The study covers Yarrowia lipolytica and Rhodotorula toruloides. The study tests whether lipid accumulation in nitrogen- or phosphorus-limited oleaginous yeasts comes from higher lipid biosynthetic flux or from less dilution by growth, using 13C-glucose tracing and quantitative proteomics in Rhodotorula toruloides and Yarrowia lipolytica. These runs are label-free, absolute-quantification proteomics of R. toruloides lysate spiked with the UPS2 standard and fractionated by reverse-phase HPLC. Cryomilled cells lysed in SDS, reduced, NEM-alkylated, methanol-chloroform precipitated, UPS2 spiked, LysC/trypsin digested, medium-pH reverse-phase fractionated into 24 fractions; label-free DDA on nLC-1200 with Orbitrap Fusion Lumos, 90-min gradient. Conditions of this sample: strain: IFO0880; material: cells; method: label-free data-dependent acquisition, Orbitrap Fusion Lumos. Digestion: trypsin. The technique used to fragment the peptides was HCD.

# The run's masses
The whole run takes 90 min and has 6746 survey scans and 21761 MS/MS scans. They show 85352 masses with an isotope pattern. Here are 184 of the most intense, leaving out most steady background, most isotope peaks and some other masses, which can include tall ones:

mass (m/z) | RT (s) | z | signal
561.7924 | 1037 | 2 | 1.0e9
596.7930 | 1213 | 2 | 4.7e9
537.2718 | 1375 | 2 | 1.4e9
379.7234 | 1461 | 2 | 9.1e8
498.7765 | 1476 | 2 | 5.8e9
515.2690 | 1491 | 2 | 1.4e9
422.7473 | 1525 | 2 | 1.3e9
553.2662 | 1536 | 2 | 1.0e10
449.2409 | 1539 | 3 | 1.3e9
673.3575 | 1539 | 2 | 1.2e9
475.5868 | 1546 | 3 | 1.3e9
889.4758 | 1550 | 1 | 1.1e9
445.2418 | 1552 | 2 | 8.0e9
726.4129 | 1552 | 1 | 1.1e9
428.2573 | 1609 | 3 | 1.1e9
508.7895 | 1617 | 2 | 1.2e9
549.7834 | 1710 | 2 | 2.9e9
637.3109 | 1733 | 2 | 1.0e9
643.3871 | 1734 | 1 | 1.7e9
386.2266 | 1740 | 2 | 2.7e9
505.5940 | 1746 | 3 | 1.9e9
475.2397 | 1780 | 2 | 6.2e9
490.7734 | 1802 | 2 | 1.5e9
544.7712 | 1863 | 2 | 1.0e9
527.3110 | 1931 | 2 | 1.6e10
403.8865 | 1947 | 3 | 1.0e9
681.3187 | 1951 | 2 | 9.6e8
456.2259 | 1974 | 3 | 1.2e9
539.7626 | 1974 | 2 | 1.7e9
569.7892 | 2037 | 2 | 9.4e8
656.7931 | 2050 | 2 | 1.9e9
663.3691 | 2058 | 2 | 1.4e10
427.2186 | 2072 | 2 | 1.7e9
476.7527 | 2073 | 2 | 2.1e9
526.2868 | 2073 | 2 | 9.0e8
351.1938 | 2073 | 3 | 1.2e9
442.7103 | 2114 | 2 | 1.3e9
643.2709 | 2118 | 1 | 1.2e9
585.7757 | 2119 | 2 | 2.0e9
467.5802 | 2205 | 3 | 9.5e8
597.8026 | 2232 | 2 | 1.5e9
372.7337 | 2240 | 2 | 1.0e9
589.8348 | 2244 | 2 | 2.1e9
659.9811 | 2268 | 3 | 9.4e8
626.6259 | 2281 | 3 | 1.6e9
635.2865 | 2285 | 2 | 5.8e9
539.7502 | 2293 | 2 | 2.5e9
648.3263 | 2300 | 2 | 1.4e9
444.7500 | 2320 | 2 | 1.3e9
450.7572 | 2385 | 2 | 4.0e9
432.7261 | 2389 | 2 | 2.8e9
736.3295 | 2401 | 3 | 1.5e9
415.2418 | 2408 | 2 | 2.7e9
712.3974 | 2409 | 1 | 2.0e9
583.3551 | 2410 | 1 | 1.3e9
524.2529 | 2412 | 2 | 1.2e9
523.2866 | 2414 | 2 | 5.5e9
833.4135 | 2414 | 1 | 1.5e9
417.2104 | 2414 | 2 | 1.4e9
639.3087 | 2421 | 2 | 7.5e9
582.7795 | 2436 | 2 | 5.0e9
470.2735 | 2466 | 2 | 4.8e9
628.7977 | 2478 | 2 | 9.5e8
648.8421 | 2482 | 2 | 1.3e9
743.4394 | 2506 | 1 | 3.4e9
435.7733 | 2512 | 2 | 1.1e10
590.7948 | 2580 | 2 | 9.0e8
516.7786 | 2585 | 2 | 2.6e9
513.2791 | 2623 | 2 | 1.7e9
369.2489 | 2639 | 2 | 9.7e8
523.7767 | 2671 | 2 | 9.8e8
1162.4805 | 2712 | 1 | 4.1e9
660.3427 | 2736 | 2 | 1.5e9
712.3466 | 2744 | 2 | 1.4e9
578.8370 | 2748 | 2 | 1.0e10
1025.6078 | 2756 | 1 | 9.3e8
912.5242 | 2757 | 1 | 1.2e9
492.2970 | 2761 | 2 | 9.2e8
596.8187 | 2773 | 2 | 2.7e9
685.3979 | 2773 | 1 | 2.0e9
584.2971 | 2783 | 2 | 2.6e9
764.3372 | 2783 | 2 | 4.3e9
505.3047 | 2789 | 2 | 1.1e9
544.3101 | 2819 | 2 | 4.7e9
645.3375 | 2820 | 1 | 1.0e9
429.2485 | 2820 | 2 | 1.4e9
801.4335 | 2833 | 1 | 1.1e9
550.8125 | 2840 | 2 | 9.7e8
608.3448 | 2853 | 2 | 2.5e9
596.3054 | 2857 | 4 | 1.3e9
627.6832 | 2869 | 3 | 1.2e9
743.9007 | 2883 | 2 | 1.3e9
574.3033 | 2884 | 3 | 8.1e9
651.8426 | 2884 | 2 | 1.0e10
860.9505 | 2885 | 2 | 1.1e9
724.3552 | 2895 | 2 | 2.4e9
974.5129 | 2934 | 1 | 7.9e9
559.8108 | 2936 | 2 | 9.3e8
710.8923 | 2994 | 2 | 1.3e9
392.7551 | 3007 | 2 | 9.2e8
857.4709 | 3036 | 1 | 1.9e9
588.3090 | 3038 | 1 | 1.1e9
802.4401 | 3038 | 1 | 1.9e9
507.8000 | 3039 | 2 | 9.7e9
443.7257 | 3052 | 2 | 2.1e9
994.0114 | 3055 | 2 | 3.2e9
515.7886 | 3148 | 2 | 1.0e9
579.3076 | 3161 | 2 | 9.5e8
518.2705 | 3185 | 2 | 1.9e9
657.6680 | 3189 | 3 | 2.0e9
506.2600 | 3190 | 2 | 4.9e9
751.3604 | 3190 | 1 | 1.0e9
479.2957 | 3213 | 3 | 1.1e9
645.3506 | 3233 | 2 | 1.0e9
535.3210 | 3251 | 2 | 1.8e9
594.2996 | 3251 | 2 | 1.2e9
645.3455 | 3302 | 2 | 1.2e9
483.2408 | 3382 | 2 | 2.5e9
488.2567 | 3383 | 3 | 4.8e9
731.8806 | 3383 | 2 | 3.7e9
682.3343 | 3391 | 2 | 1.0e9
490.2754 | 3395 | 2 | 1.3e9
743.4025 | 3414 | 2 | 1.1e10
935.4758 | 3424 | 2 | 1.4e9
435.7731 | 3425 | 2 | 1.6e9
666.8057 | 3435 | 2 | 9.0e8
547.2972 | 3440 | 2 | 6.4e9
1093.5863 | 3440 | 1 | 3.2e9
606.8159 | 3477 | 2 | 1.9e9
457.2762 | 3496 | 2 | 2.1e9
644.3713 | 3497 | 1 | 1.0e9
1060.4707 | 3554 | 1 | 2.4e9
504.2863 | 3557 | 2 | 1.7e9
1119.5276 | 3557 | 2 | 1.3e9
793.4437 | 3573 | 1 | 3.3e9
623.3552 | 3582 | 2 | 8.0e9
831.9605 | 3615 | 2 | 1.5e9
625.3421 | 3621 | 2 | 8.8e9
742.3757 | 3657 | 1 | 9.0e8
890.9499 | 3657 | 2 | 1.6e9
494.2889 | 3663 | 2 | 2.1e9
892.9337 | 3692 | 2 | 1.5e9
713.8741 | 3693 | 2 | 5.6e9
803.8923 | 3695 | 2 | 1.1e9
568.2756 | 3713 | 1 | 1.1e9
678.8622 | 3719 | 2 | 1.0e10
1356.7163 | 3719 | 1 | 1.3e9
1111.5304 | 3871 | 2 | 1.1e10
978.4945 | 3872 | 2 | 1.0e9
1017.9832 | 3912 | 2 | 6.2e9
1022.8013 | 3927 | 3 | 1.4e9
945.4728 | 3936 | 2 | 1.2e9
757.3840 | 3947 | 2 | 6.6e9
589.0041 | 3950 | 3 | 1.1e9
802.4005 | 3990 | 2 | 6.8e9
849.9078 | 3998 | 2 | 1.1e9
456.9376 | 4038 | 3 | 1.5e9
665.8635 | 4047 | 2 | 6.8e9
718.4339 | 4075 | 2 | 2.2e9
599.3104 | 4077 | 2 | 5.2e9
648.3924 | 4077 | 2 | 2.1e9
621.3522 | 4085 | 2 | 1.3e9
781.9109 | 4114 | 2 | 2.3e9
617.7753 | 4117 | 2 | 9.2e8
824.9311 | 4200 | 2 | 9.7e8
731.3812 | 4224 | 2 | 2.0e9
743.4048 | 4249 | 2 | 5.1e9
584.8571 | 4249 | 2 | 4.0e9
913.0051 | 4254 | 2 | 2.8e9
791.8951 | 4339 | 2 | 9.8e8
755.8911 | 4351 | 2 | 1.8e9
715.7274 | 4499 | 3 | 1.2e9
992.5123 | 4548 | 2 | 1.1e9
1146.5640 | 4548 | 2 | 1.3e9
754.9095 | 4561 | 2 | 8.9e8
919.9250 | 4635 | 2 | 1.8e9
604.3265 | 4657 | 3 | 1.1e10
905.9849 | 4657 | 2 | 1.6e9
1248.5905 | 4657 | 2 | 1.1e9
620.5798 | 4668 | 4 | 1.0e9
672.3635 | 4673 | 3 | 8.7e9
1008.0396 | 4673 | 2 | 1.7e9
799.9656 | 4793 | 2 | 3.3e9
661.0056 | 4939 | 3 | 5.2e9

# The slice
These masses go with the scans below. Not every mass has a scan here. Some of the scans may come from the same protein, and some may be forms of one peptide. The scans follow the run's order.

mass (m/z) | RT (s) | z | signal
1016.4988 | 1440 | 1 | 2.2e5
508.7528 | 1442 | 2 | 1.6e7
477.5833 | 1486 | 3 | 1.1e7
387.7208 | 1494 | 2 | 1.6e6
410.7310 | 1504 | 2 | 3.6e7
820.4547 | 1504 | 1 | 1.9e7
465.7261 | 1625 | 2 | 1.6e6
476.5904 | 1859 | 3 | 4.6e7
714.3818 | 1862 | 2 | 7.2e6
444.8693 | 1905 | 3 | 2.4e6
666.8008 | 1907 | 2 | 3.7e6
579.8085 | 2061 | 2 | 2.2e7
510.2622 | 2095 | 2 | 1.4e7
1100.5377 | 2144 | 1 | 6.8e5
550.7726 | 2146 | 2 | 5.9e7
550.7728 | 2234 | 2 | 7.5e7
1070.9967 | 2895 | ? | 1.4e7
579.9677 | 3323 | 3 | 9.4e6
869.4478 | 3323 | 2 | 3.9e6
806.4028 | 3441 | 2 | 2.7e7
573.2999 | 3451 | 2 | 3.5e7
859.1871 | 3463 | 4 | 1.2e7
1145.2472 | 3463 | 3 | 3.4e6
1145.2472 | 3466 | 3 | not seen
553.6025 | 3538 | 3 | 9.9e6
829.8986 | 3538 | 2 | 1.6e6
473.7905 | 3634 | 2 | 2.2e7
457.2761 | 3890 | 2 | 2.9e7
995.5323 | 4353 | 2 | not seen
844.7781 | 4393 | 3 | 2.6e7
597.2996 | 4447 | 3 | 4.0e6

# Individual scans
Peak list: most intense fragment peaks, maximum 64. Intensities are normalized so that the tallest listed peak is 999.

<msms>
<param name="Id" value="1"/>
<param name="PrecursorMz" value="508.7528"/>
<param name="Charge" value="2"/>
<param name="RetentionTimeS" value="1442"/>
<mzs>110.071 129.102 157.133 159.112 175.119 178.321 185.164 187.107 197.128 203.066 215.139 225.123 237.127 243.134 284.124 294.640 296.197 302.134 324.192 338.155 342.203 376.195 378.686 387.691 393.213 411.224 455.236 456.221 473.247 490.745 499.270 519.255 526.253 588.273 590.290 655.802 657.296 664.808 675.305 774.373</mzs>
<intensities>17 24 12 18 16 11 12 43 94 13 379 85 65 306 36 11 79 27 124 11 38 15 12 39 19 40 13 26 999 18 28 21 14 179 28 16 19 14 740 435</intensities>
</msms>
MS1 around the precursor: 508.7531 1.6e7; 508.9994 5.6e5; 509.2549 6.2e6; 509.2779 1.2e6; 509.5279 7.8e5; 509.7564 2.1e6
Identified fragments:
175.12 y1 +R
376.20 y3 +SN
473.25 y4 +P
237.13 y4++
588.27 y5 +D
294.64 y5++
675.31 y6 +S
338.16 y6++
774.37 y7 +V
387.69 y7++
243.13 b2 +EL
342.20 b3 +V
455.24 y4-H2O
456.22 y4-NH3
657.30 y6-H2O
378.69 y7-H2O++
225.12 b2-H2O
324.19 b3-H2O
411.22 b4-H2O
526.25 b5-H2O
215.14 a2
159.11 int(VS-CO)
187.11 int(VS)
203.07 int(SD)
284.12 int(VSD-H2O)
302.13 int(VSD)
Putative peptide: ELVSDPSNR
Assignment confidence: 0.99

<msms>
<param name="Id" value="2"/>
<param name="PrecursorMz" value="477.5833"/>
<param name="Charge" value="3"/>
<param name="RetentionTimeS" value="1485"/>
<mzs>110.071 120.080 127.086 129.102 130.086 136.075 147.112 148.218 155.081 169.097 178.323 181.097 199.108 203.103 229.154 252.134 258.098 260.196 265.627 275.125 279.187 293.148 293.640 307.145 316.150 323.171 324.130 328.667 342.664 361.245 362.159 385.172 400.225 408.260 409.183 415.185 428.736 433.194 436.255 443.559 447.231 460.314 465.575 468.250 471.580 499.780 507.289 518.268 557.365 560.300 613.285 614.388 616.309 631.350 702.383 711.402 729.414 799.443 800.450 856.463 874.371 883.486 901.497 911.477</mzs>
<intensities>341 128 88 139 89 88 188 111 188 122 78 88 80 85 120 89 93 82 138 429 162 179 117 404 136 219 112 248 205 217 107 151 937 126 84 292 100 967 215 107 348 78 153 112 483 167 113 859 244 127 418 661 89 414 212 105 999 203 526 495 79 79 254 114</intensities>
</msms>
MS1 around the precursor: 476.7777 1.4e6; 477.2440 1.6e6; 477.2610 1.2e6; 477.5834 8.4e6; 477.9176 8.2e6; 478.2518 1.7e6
Identified fragments:
147.11 y1 +K
260.20 y2 +I
361.25 y3 +T
460.31 y4 +V
557.37 y5 +P
279.19 y5++
614.39 y6 +G
729.41 y7 +D
800.45 y8 +A
901.50 y9 +T
499.78 y10++ +P
275.13 b2 +HH
362.16 b3 +S
433.19 b4 +A
265.63 b5++ +P
316.15 b6++ +T
409.18 b8++ +AD
874.37 b9 +G
129.10 y1-H2O
130.09 y1-NH3
711.40 y7-H2O
883.49 y9-H2O
415.19 b4-H2O
613.29 b6-H2O
307.15 b6-H2O++
342.66 b7-H2O++
471.58 parent-H2O+++
127.09 int(GP-CO)
155.08 int(GP)
169.10 int(AP)
181.10 int(PT-H2O)
199.11 int(PT)
385.17 int(PTAD)
110.07 imm. H
Putative peptide: HHSAPTADGPVTIK
Assignment confidence: 0.99

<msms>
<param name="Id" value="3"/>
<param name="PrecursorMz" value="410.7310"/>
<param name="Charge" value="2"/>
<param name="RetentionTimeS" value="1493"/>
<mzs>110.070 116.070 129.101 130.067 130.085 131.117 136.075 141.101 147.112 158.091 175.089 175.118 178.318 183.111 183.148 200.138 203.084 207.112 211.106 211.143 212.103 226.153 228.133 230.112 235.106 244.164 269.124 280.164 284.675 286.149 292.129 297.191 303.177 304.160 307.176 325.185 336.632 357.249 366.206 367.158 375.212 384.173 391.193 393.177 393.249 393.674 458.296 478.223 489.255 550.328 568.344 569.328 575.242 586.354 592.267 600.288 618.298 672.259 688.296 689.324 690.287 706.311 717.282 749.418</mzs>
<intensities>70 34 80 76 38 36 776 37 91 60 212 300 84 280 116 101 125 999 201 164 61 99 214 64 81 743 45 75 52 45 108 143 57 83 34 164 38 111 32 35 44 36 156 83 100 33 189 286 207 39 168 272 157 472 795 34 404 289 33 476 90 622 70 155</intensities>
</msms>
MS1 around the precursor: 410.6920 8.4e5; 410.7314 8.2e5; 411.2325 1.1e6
Identified fragments:
147.11 y1 +K
244.16 y2 +P
357.25 y3 +L
458.30 y4 +T
586.35 y5 +Q
749.42 y6 +Y
375.21 y6++
235.11 b2 +AY
129.10 y1-H2O
130.09 y1-NH3
226.15 y2-H2O
568.34 y5-H2O
569.33 y5-NH3
284.68 y5-H2O++
366.21 y6-H2O++
207.11 a2
393.18 int(YQT)
136.08 imm. Y
Putative peptide: AYQTLPK
Assignment confidence: 0.99

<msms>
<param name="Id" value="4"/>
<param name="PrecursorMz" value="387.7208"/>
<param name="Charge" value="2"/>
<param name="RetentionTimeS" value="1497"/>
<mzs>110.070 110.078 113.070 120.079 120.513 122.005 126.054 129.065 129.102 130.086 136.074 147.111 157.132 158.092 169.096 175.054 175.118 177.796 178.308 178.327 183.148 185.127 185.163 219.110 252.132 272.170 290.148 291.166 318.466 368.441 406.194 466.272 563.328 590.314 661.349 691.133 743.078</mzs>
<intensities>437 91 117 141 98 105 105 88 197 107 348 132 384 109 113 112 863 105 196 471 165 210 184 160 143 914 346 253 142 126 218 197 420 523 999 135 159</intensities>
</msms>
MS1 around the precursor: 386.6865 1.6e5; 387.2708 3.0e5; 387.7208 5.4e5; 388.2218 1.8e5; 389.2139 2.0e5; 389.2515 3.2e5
Identified fragments:
147.11 y1 +K
291.17 y3 +GS
406.19 y4 +D
590.31 y6 +AL
661.35 y7 +A
185.13 b2 +IA
129.10 y1-H2O
130.09 y1-NH3
466.27 b5-H2O
157.13 a2
Putative peptide: IAALDGSK
Assignment confidence: 0.50
Other contenders: IAAIDGSK 0.30; anything else 0.20
I/L variants: identical fragment masses.

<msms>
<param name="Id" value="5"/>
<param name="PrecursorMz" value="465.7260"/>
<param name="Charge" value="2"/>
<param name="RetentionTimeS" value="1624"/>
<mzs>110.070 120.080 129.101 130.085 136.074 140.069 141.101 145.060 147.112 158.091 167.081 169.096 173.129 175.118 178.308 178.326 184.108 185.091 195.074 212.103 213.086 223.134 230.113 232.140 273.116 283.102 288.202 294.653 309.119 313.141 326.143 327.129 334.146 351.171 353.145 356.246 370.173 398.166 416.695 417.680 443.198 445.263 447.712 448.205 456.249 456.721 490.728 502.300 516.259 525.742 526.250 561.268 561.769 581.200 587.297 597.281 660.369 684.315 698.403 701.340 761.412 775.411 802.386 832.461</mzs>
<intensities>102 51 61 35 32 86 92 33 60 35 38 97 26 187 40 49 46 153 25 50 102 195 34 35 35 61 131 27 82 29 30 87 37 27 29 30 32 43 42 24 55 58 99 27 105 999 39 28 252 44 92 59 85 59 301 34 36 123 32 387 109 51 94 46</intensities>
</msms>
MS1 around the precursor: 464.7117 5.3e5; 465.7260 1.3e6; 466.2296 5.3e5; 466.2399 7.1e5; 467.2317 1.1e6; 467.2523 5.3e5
Identified fragments:
175.12 y1 +R
288.20 y2 +L
516.26 y3 +C[+125.0477]
587.30 y4 +A
701.34 y5 +N
351.17 y5++
802.39 y6 +T
230.11 b2 +QT
158.09 y1-NH3
684.32 y5-NH3
212.10 b2-H2O
213.09 b2-NH3
326.14 b3-H2O
327.13 b3-NH3
398.17 b4-NH3
456.72 parent-H2O++
Putative peptide: QTNAC[+125.0477]LR
Assignment confidence: 0.99

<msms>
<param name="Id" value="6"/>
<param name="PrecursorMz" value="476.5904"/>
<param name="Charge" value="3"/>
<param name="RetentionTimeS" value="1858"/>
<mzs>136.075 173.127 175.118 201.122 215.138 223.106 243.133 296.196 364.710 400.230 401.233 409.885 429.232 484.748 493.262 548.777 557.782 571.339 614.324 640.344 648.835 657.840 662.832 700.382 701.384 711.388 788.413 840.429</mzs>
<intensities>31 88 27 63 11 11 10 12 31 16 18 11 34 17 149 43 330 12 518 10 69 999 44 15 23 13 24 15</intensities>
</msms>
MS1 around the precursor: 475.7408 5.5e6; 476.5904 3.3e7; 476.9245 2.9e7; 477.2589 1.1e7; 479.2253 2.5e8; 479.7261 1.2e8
Identified fragments:
175.12 y1 +R
364.71 y7++
429.23 y8++ +E
493.26 y9++ +Q
557.78 y10++ +E
614.32 y11++ +I
409.89 y11+++
657.84 y12++ +S
201.12 b2 +IS
711.39 y7-NH3
840.43 y8-NH3
484.75 y9-NH3++
548.78 y10-H2O++
648.84 y12-H2O++
296.20 b3-H2O
173.13 a2
215.14 int(IE-CO)
243.13 int(IE)
Putative peptide: ISIEQEAARPASR
Assignment confidence: 0.99

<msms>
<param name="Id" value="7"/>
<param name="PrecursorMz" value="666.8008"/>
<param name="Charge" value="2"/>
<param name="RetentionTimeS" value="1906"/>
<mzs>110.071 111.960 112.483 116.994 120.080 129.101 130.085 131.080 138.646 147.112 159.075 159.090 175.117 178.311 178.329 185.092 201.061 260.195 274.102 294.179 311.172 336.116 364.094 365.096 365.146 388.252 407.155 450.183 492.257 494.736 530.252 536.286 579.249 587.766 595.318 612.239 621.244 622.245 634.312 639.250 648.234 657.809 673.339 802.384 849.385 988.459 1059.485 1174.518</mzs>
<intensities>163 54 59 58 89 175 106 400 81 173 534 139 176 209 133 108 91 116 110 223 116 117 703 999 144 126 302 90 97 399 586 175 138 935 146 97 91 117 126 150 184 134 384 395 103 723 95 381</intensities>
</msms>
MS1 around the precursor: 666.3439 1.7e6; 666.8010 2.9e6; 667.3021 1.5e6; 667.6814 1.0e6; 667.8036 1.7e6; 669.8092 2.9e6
Identified fragments:
147.11 y1 +K
294.18 y2 +F
536.29 y4 +NQ
673.34 y5 +H
802.38 y6 +E
988.46 y7 +W
494.74 y7++
1059.49 y8 +A
530.25 y8++
1174.52 y9 +D
587.77 y9++
159.08 b2 +SA
274.10 b3 +D
129.10 y1-H2O
130.09 y1-NH3
579.25 y9-NH3++
131.08 a2
110.07 imm. H
120.08 imm. F
159.09 imm. W
Putative peptide: SADAWEHNQFK
Assignment confidence: 0.99

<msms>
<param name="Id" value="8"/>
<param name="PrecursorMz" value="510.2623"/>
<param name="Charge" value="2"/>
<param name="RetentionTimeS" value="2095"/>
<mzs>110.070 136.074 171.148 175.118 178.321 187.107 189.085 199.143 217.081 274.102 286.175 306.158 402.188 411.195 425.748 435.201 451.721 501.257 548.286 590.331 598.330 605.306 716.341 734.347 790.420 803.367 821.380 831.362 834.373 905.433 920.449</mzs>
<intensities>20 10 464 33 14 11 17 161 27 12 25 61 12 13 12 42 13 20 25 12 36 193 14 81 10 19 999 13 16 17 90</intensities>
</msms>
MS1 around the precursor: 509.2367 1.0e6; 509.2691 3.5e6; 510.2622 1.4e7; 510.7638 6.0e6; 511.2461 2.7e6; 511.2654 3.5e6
Identified fragments:
175.12 y1 +R
306.16 y2 +M
435.20 y3 +E
548.29 y4 +I
605.31 y5 +G
734.35 y6 +E
821.38 y7 +S
411.20 y7++
920.45 y8 +V
199.14 b2 +VV
286.18 b3 +S
716.34 y6-H2O
803.37 y7-H2O
402.19 y7-H2O++
451.72 y8-H2O++
171.15 a2
501.26 parent-H2O++
187.11 int(VS)
189.09 int(SE-CO)
217.08 int(SE)
274.10 int(SEG)
Putative peptide: VVSEGIEMR
Assignment confidence: 0.99

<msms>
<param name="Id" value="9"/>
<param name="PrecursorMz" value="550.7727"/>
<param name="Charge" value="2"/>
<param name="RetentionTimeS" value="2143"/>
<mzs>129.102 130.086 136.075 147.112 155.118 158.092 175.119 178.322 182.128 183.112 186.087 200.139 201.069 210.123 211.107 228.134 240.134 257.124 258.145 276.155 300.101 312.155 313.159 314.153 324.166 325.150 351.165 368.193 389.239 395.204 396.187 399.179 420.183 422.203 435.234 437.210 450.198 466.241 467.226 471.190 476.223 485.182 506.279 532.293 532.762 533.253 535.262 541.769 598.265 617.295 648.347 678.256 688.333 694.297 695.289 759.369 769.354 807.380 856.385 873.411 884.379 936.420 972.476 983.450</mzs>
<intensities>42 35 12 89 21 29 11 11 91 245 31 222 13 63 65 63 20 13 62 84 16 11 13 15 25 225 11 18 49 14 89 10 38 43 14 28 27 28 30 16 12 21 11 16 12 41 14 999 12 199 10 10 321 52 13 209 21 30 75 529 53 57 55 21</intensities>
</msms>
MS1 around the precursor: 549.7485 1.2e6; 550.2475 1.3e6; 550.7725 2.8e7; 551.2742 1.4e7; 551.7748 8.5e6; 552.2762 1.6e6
Identified fragments:
147.11 y1 +K
276.16 y2 +E
389.24 y3 +I
617.30 y4 +C[+125.0477]
688.33 y5 +A
759.37 y6 +A
873.41 y7 +N
437.21 y7++
972.48 y8 +V
228.13 b2 +QV
129.10 y1-H2O
130.09 y1-NH3
258.15 y2-H2O
856.39 y7-NH3
210.12 b2-H2O
211.11 b2-NH3
324.17 b3-H2O
325.15 b3-NH3
395.20 b4-H2O
396.19 b4-NH3
466.24 b5-H2O
467.23 b5-NH3
694.30 b6-H2O
807.38 b7-H2O
936.42 b8-H2O
200.14 a2
541.77 parent-H2O++
158.09 int(NA-CO)
186.09 int(NA)
257.12 int(NAA)
300.10 int(AC[+125.0477])
471.19 int(C[+125.0477]IE)
485.18 int(NAAC[+125.0477])
Putative peptide: QVNAAC[+125.0477]IEK
Assignment confidence: 0.99

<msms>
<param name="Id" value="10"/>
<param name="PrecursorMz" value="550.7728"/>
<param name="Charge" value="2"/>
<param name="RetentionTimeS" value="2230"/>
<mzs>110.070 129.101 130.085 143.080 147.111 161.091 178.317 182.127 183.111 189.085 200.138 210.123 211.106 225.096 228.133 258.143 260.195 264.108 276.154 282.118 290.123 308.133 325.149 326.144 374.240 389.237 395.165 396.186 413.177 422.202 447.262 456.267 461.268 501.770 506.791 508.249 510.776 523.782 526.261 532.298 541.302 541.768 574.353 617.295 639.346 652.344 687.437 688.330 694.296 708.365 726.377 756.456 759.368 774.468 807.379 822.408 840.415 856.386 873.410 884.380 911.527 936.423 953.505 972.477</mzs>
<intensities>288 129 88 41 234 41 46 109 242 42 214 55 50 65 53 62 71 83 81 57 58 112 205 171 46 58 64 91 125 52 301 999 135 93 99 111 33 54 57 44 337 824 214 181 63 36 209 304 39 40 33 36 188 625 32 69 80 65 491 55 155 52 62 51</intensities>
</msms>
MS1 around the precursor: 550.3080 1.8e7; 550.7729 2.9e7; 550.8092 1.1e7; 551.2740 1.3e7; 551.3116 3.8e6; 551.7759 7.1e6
The same precursor as scan 9. The peaks in common include that scan's y1, y2, y3, y4, y5, y6, y7 and y8.
Identified fragments:
147.11 y1 +K
276.15 y2 +E
389.24 y3 +I
617.30 y4 +C[+125.0477]
688.33 y5 +A
759.37 y6 +A
873.41 y7 +N
972.48 y8 +V
228.13 b2 +QV
129.10 y1-H2O
130.09 y1-NH3
258.14 y2-H2O
856.39 y7-NH3
210.12 b2-H2O
211.11 b2-NH3
325.15 b3-NH3
396.19 b4-NH3
694.30 b6-H2O
807.38 b7-H2O
936.42 b8-H2O
200.14 a2
541.77 parent-H2O++
Putative peptide: QVNAAC[+125.0477]IEK
Assignment confidence: 0.99
Likely also present: STHSILSNLK (2+), giving b2 189.09, y2 260.20, b3 326.14, y3 374.24, b4 413.18, y4 461.27, b5 526.26, y5 574.35, b6 639.35, y6 687.44, b7 726.38, y7 774.47, b8 840.42, y8 911.53, b9 953.51

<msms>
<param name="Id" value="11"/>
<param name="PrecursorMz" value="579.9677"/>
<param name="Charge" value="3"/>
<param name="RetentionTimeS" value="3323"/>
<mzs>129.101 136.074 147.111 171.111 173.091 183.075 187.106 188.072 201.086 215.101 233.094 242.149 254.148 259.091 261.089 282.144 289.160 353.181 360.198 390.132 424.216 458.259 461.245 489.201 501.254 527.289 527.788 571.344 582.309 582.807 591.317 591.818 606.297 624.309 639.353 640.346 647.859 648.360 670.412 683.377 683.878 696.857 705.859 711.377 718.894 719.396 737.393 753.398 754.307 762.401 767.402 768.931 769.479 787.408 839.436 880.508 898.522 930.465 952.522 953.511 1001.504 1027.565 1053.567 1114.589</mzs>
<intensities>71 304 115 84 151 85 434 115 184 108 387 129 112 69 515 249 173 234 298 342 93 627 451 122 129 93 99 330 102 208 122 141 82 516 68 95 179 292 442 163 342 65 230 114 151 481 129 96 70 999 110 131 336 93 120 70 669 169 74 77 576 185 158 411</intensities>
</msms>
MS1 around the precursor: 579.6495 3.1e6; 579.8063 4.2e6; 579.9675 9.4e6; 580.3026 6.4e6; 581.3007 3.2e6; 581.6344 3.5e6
Identified fragments:
289.16 y3 +GGR
360.20 y4 +A
461.25 y5 +T
624.31 y6 +Y
737.39 y7 +L
705.86 y13++
762.40 y14++ +L
215.10 b2 +DV
767.40 b7
930.47 b8 +Y
1001.50 b9 +A
501.25 b9++
1114.59 b10 +L
606.30 y6-H2O
696.86 y13-H2O++
753.40 y14-H2O++
187.11 a2
173.09 int(TA)
136.07 imm. Y
Putative peptide: DVLARPDYALYTAGGR
Assignment confidence: 0.99

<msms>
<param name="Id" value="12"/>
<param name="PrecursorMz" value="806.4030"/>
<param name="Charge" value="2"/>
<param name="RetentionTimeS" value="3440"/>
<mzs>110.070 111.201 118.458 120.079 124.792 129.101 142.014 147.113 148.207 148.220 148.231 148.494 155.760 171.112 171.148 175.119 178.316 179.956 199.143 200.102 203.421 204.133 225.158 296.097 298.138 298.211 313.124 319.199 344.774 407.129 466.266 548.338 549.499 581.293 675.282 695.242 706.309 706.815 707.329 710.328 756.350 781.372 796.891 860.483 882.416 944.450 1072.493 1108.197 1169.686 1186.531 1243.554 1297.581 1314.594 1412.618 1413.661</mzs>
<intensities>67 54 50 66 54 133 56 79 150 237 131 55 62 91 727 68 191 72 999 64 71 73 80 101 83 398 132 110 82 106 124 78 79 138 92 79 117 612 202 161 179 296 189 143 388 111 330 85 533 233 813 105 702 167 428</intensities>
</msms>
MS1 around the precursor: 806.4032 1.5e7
Identified fragments: no ion series assigned
Putative peptide: unassigned

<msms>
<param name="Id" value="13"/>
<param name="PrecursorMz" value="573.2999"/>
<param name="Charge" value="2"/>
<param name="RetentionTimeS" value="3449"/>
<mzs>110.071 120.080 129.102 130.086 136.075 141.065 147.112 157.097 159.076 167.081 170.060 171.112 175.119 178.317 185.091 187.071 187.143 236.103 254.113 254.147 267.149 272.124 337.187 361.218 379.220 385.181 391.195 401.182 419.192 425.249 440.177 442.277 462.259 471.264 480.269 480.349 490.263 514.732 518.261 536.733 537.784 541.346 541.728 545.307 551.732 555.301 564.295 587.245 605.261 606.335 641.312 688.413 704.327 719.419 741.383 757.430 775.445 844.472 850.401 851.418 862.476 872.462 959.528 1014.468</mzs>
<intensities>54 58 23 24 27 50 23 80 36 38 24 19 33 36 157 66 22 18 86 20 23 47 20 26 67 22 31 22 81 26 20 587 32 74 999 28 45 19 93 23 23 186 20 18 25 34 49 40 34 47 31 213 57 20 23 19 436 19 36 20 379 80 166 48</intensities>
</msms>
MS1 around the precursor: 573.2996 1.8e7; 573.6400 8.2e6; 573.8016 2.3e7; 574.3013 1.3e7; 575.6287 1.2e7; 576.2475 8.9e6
Identified fragments:
175.12 y1 +R
442.28 y4 +PLG
541.35 y5 +V
688.41 y6 +F
775.45 y7 +S
862.48 y8 +S
959.53 y9 +P
480.27 y9++
537.78 y10++ +D
187.07 b2 +AD
605.26 b6
704.33 b7 +V
425.25 y4-NH3
757.43 y7-H2O
379.22 y7-H2O++
844.47 y8-H2O
471.26 y9-H2O++
440.18 b5-H2O
587.25 b6-H2O
159.08 a2
564.30 parent-H2O++
157.10 int(PS-CO)
167.08 int(PS-H2O)
171.11 int(LG)
185.09 int(PS)
254.11 int(PSS-H2O)
272.12 int(PSS)
419.19 int(PSSF)
518.26 int(PSSFV)
120.08 imm. F
Putative peptide: ADPSSFVPLGR
Assignment confidence: 0.99

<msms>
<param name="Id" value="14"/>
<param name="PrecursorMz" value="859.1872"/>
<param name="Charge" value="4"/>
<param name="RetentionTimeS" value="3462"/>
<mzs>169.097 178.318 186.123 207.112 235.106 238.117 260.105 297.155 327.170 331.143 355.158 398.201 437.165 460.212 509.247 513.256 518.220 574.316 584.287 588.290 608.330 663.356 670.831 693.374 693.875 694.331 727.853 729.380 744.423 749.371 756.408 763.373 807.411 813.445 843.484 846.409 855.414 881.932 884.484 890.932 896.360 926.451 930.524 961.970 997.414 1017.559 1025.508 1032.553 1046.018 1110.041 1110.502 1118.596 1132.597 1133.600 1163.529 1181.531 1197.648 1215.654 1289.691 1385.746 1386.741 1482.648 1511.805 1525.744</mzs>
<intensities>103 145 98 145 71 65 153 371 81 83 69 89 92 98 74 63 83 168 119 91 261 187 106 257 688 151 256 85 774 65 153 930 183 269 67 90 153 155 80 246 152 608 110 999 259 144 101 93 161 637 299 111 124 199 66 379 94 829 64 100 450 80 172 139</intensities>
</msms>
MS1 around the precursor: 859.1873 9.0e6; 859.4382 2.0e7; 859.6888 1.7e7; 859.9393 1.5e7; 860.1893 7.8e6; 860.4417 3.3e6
Identified fragments:
744.42 y7
843.48 y8 +V
930.52 y9 +S
1017.56 y10 +S
1118.60 y11 +T
1215.65 y12 +P
608.33 y12++
1511.81 y15 +PAQ
756.41 y15++
460.21 b4
694.33 b6 +PH
807.41 b7 +I
1025.51 b9 +FA
513.26 b9++
670.83 b12++ +SLD
727.85 b13++ +N
1525.74 b14 +A
763.37 b14++
509.25 b14+++
855.41 b16++ +PS
890.93 b17++ +A
926.45 b18++ +A
961.97 b19++ +A
1046.02 b21++ +PA
1110.04 b22++ +Q
1197.65 y12-H2O
663.36 y13-H2O++
846.41 b16-H2O++
881.93 b17-H2O++
169.10 int(AP)
297.16 int(PAQ)
398.20 int(AQPT)
Putative peptide: RSSEPHIFASLDNAPSAAAPAQPTSSVPVQTATK
Assignment confidence: 0.99

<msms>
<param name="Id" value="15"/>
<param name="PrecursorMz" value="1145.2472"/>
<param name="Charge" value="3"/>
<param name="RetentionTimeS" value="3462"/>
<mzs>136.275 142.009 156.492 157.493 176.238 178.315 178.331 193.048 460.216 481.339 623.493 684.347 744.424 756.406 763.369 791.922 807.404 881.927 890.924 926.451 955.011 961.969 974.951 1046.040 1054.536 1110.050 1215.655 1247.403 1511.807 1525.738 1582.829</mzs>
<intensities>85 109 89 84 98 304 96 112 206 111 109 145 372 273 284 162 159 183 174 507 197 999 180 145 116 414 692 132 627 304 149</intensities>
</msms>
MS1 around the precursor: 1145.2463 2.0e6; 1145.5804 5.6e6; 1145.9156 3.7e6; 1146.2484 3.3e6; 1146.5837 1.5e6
Same neutral mass as scan 14, in a different charge state and at about the same time. The peaks in common include that scan's b17++, b18++, b19++, b22++, y7, y12, y15 and y15++.
Identified fragments:
744.42 y7
1215.66 y12
1511.81 y15 +PAQ
756.41 y15++
1582.83 y16 +A
791.92 y16++
955.01 y20++
460.22 b4
807.40 b7 +PHI
1525.74 b14
763.37 b14++
890.92 b17++ +PSA
926.45 b18++ +A
961.97 b19++ +A
1110.05 b22++ +PAQ
881.93 b17-H2O++
Putative peptide: RSSEPHIFASLDNAPSAAAPAQPTSSVPVQTATK
Assignment confidence: 0.60
Other contenders: anything else 0.40

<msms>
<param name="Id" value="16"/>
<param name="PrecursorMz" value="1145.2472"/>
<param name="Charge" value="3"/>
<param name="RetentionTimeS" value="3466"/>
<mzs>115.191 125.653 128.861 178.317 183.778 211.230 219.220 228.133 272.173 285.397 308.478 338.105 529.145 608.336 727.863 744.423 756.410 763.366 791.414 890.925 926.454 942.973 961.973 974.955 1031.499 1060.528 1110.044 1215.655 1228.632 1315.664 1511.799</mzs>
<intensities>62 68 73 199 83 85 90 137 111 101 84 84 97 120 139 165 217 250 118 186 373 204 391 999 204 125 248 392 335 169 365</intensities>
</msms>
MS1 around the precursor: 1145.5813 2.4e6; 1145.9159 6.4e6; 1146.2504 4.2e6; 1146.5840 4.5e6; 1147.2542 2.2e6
Same neutral mass as scan 14, in a different charge state and at about the same time. Recurring here: scan 14's b18++, b19++, b22++, y7, y12, y12++, y15 and y15++.
Identified fragments:
744.42 y7
1215.66 y12
608.34 y12++
1511.80 y15 +PAQ
756.41 y15++
727.86 b13++
763.37 b14++ +A
890.93 b17++ +PSA
926.45 b18++ +A
961.97 b19++ +A
1110.04 b22++ +PAQ
228.13 int(VQ)
Putative peptide: RSSEPHIFASLDNAPSAAAPAQPTSSVPVQTATK
Assignment confidence: 0.60
Other contenders: anything else 0.40

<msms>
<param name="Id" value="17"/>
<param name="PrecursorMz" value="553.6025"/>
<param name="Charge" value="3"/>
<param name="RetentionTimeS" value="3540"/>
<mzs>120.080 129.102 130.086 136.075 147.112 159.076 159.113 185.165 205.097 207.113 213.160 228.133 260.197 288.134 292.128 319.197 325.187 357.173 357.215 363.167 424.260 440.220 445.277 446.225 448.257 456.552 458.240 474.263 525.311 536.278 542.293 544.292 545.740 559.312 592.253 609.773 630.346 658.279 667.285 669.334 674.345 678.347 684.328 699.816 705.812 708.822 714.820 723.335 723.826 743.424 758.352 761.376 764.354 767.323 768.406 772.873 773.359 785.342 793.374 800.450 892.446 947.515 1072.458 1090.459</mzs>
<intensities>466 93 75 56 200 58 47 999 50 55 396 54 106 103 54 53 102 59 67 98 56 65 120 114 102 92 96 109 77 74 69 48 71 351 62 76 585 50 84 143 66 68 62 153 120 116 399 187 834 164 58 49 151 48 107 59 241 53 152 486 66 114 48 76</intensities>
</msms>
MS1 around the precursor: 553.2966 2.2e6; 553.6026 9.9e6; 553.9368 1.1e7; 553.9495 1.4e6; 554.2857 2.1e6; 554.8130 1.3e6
Identified fragments:
147.11 y1 +K
260.20 y2 +L
445.28 y4 +AN
559.31 y5 +N
785.34 y7 +SD[+23.9581]
1090.46 y10 +SAF
545.74 y10++
609.77 y11++ +Q
667.29 y12++ +D
723.83 y13++ +L
773.36 y14++ +V
213.16 b2 +IV
129.10 y1-H2O
130.09 y1-NH3
357.22 y3-NH3
542.29 y5-NH3
767.32 y7-H2O
1072.46 y10-H2O
658.28 y12-H2O++
714.82 y13-H2O++
764.35 y14-H2O++
185.17 a2
159.08 int(SA)
228.13 int(NL)
120.08 imm. F
Putative peptide: IVLDQSAFSDNANLK and an aluminium ion in place of three protons (+23.958 Da), position not fixed by the fragments
Assignment confidence: 0.90

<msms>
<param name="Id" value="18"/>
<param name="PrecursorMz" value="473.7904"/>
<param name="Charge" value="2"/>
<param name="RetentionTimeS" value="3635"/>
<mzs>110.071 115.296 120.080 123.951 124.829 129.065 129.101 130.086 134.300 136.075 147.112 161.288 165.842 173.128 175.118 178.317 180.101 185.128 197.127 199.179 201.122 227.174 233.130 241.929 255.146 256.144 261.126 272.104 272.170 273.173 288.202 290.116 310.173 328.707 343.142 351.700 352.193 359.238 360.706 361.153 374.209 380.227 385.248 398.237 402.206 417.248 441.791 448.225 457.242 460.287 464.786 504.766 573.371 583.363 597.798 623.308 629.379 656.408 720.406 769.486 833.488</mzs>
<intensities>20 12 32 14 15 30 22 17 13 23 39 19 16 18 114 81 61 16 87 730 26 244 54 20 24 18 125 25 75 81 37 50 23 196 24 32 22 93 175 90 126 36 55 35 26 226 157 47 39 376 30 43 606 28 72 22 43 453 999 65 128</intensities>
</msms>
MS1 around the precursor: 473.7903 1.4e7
Identified fragments:
175.12 y1 +R
288.20 y2 +I
359.24 y3 +A
460.29 y4 +T
573.37 y5 +L
720.41 y6 +M[+15.9949]
360.71 y6++
833.49 y7 +L
417.25 y7++
227.17 b2 +LL
374.21 b3 +M[+15.9949]
656.41 y6-CH4SO
328.71 y6-CH4SO++
351.70 y6-H2O++
352.19 y6-NH3++
769.49 y7-CH4SO
385.25 y7-CH4SO++
199.18 a2
441.79 parent-CH4SO++
464.79 parent-H2O++
185.13 int(AI)
233.13 int(LM[+15.9949]-CO)
261.13 int(LM[+15.9949])
Putative peptide: LLM[+15.9949]LTAIR
Assignment confidence: 0.99

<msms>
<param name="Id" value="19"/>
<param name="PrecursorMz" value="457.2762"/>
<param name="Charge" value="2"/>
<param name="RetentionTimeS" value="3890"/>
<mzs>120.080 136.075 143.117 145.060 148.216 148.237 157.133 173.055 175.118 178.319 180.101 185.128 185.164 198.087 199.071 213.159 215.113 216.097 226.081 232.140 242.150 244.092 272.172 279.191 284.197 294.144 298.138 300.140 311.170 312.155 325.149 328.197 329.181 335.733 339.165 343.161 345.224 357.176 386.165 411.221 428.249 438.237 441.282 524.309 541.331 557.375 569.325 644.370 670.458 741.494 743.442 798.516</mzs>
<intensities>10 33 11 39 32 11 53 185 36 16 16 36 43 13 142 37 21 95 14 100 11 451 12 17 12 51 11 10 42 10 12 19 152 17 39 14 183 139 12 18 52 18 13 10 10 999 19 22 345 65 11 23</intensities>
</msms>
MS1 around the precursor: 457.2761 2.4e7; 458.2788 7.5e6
Identified fragments:
175.12 y1 +R
232.14 y2 +G
345.22 y3 +L
557.38 y5 +VL
279.19 y5++
670.46 y6 +I
335.73 y6++
741.49 y7 +A
798.52 y8 +G
173.06 b2 +N[+0.9840]G
244.09 b3 +A
357.18 b4 +I
569.33 b6 +VL
215.11 y2-NH3
328.20 y3-NH3
441.28 y4-NH3
226.08 b3-H2O
339.17 b4-H2O
438.24 b5-H2O
145.06 a2
216.10 a3
329.18 a4
541.33 a6
157.13 int(AI-CO)
185.13 int(AI)
185.16 int(IV-CO)
213.16 int(IV)
242.15 int(GAI)
284.20 int(AIV)
Putative peptide: N[+0.9840]GAIVLLGR
Assignment confidence: 0.99

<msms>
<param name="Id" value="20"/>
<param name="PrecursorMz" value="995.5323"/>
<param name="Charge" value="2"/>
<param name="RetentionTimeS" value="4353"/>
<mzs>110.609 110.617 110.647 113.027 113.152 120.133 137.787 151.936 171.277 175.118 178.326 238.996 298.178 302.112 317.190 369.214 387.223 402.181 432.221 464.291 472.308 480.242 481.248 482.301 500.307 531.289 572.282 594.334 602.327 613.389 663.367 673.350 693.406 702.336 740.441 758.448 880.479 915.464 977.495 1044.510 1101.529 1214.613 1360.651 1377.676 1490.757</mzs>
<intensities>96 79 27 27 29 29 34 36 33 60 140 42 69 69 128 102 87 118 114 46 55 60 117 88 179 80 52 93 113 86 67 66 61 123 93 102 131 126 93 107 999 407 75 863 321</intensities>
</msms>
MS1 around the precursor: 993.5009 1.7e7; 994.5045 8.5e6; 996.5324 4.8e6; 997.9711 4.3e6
Identified fragments:
175.12 y1 +R
317.19 y3 +AA
432.22 y4 +D
531.29 y5 +V
602.33 y6 +A
915.46 y9 +NQA
1044.51 y10 +E
1101.53 y11 +G
1214.61 y12 +L
1377.68 y13 +Y
1490.76 y14 +I
387.22 b4
500.31 b5 +L
613.39 b6 +I
1360.65 y13-NH3
369.21 b4-H2O
482.30 b5-H2O
758.45 b7-H2O
Putative peptide: LATTLIYLGENQAAVDAAR
Assignment confidence: 0.99

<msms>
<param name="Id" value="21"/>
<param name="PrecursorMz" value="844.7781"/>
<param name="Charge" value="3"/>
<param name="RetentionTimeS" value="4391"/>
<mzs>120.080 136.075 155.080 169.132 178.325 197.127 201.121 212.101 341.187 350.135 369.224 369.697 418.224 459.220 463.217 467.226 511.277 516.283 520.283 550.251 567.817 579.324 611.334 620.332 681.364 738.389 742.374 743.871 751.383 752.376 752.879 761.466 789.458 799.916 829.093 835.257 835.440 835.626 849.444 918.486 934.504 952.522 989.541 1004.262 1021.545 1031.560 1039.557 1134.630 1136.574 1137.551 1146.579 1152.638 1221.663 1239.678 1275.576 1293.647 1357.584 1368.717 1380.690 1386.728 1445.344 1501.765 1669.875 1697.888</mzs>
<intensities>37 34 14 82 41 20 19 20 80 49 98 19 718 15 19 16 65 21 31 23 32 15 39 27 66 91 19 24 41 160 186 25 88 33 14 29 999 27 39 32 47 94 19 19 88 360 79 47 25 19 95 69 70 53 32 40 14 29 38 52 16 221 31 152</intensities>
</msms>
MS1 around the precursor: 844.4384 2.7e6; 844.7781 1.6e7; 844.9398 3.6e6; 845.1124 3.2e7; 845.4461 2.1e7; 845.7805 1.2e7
Identified fragments:
369.22 y3 +PPR
681.36 y6 +PSQ
341.19 y6++
738.39 y7 +G
369.70 y7++
835.44 y8 +P
418.22 y8++
934.50 y9 +V
1031.56 y10 +P
516.28 y10++
1146.58 y11 +D
1293.65 y12 +F
1380.69 y13 +S
579.32 b6
789.46 b8 +PI
952.52 b9 +Y
1039.56 b10 +S
520.28 b10++
1152.64 b11 +L
1239.68 b12 +S
620.33 b12++
1386.73 b13 +F
1501.77 b14 +D
751.38 b14++
799.92 b15++ +P
1697.89 b16 +V
849.44 b16++
1021.55 b10-H2O
511.28 b10-H2O++
1134.63 b11-H2O
567.82 b11-H2O++
1221.66 b12-H2O
611.33 b12-H2O++
1368.72 b13-H2O
742.37 b14-H2O++
761.47 a8
155.08 int(GP)
169.13 int(PV-CO)
197.13 int(PV)
201.12 int(SL)
350.14 int(SFD)
459.22 int(FDPV)
463.22 int(LSFD)
467.23 int(PGPSQ)
120.08 imm. F
136.08 imm. Y
Putative peptide: LIAHSGPIYSLSFDPVPGPSQPPR
Assignment confidence: 0.99

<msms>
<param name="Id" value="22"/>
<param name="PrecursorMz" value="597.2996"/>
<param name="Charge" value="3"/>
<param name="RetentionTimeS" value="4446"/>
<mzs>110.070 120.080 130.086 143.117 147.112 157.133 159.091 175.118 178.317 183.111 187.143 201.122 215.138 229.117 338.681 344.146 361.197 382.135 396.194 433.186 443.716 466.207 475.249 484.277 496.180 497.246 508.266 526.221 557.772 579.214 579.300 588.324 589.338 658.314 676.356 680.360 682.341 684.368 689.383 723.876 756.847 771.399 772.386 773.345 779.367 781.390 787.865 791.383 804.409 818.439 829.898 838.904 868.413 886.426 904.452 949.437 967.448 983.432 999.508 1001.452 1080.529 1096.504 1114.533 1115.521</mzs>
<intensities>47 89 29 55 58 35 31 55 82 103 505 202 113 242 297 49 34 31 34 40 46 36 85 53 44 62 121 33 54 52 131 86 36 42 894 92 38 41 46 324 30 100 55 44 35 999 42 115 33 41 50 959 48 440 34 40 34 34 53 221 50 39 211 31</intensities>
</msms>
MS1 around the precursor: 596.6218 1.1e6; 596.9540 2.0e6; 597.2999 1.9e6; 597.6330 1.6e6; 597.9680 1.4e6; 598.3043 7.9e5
Identified fragments:
175.12 y1 +R
361.20 y2 +W
508.27 y3 +F
579.30 y4 +A
676.36 y5 +P
338.68 y5++
791.38 y6 +D
396.19 y6++
680.36 y11++
723.88 y12++ +S
781.39 y13++ +D
838.90 y14++ +D
229.12 b2 +LD
344.15 b3 +D
886.43 b8
443.72 b8++
999.51 b9 +I
1114.53 b10 +D
557.77 b10++
772.39 y13-H2O++
829.90 y14-H2O++
868.41 b8-H2O
201.12 a2
120.08 imm. F
159.09 imm. W
Putative peptide: LDDSGRLEIDPAFWR
Assignment confidence: 0.99

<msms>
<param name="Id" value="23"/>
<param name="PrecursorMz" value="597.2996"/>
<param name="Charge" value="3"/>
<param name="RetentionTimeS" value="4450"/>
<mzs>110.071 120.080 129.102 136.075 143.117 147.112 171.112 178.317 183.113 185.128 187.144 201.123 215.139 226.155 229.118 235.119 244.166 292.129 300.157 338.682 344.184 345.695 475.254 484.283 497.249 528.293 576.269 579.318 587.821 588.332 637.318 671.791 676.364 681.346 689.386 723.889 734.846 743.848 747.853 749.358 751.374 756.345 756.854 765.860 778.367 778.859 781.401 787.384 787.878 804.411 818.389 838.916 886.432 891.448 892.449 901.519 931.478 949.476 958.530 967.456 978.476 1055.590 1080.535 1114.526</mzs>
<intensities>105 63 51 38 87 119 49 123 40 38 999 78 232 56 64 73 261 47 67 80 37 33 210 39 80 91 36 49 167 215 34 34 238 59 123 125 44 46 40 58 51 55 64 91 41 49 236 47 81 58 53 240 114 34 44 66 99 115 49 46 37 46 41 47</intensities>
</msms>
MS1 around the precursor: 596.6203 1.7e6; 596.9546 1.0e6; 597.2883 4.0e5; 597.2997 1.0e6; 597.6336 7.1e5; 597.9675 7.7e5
Same precursor as scan 22 and at about the same time. Recurring here: scan 22's b2, b8, b10, y5, y5++, y12++, y13++ and y14++.
Identified fragments:
579.32 y4
676.36 y5 +P
338.68 y5++
723.89 y12++
781.40 y13++ +D
838.92 y14++ +D
229.12 b2 +LD
886.43 b8
1114.53 b10 +ID
201.12 a2
120.08 imm. F
Putative peptide: LDDSGRLEIDPAFWR
Assignment confidence: 0.90

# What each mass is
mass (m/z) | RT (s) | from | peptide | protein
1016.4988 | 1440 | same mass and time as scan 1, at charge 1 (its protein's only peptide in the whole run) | ELVSDPSNR | BY PROTMAP: gi|342320478|gb|EGU12418.1| putative NUDIX domain [Rhodotorula glutinis ATCC 204091] (A0A0K3CLE0) (rests on one peptide)
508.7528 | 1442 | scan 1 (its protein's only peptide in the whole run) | ELVSDPSNR | BY PROTMAP: gi|342320478|gb|EGU12418.1| putative NUDIX domain [Rhodotorula glutinis ATCC 204091] (A0A0K3CLE0) (rests on one peptide)
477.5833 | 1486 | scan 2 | HHSAPTADGPVTIK | SUN domain-containing protein (A0A0K3C7D1)
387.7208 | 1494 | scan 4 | IAALDGSK (uncertain) | SUN domain-containing protein (A0A0K3C7D1), if the peptide is right
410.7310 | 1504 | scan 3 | AYQTLPK | Mitochondrial import inner membrane translocase subunit TIM54 (A0A0K3CEP4)
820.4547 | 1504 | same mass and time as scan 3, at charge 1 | AYQTLPK | Mitochondrial import inner membrane translocase subunit TIM54 (A0A0K3CEP4)
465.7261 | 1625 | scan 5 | QTNAC[+125.0477]LR | TFIID and SAGA subunit (A0A2T0AEN7)
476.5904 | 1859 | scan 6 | ISIEQEAARPASR | TFIID and SAGA subunit (A0A2T0AEN7)
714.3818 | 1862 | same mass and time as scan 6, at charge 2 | ISIEQEAARPASR | TFIID and SAGA subunit (A0A2T0AEN7)
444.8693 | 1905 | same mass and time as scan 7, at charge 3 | SADAWEHNQFK | Clathrin heavy chain (A0A0K3CHW1)
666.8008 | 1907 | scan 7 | SADAWEHNQFK | Clathrin heavy chain (A0A0K3CHW1)
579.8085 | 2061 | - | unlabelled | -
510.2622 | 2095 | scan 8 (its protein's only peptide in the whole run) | VVSEGIEMR | Kynurenine 3-monooxygenase (A0A0K3C8J6) (rests on one peptide)
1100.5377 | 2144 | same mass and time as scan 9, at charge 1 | QVNAAC[+125.0477]IEK | Clathrin heavy chain (A0A0K3CHW1)
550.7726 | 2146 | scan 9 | QVNAAC[+125.0477]IEK | Clathrin heavy chain (A0A0K3CHW1)
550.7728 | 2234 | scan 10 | QVNAAC[+125.0477]IEK | Clathrin heavy chain (A0A0K3CHW1)
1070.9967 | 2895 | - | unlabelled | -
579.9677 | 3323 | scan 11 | DVLARPDYALYTAGGR | SUN domain-containing protein (A0A0K3C7D1)
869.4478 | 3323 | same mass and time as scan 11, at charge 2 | DVLARPDYALYTAGGR | SUN domain-containing protein (A0A0K3C7D1)
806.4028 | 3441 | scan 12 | unlabelled | -
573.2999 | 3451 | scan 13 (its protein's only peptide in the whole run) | ADPSSFVPLGR | Uncharacterized protein (A0A0K3CMG3) (rests on one peptide)
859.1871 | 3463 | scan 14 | RSSEPHIFASLDNAPSAAAPAQPTSSVPVQTATK | TFIID and SAGA subunit (A0A2T0AEN7)
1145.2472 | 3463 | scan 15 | RSSEPHIFASLDNAPSAAAPAQPTSSVPVQTATK (uncertain) | TFIID and SAGA subunit (A0A2T0AEN7), if the peptide is right
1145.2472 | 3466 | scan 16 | RSSEPHIFASLDNAPSAAAPAQPTSSVPVQTATK (uncertain) | TFIID and SAGA subunit (A0A2T0AEN7), if the peptide is right
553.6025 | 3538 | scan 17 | IVLDQSAFSDNANLK and an aluminium ion in place of three protons (+23.958 Da), position not fixed by the fragments | Clathrin heavy chain (A0A0K3CHW1)
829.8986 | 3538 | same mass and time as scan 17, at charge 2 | IVLDQSAFSDNANLK + an aluminium ion in place of three protons (+23.958 Da) (site open) | Clathrin heavy chain (A0A0K3CHW1)
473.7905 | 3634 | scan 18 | LLM[+15.9949]LTAIR | Clathrin heavy chain (A0A0K3CHW1)
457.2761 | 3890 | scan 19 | N[+0.9840]GAIVLLGR | Mitochondrial import inner membrane translocase subunit TIM54 (A0A0K3CEP4)
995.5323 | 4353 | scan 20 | LATTLIYLGENQAAVDAAR | Clathrin heavy chain (A0A0K3CHW1)
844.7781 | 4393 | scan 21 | LIAHSGPIYSLSFDPVPGPSQPPR | TFIID and SAGA subunit (A0A2T0AEN7)
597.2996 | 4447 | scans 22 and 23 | LDDSGRLEIDPAFWR | SUN domain-containing protein (A0A0K3C7D1)

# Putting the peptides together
- Scans 2, 11, 22 and 23: 3 peptides of SUN domain-containing protein (FGENESH: predicted gene_1.448, A0A0K3C7D1). These scans cover residues 801-815, 953-966 and 991-1006 of its 1225 residues. Scan 4 may belong here too.
- Scans 3 and 19: 2 peptides of Mitochondrial import inner membrane translocase subunit TIM54 (FGENESH: predicted gene_7.435, A0A0K3CEP4). These scans cover residues 207-215 and 457-463 of its 596 residues.
- Scans 5, 6, 14 and 21: 4 peptides of TFIID and SAGA subunit (AAT19DRAFT_13475, A0A2T0AEN7). These scans cover residues 550-573, 1745-1778, 1823-1829 and 1950-1962 of its 1967 residues. Scans 15 and 16 may belong here too.
- Scans 7, 9, 10, 17, 18 and 20: 5 peptides of Clathrin heavy chain (FGENESH: predicted gene_5.177, A0A0K3CHW1). These scans cover residues 1024-1038, 1040-1047, 1240-1258, 1268-1276 and 1395-1405 of its 1662 residues.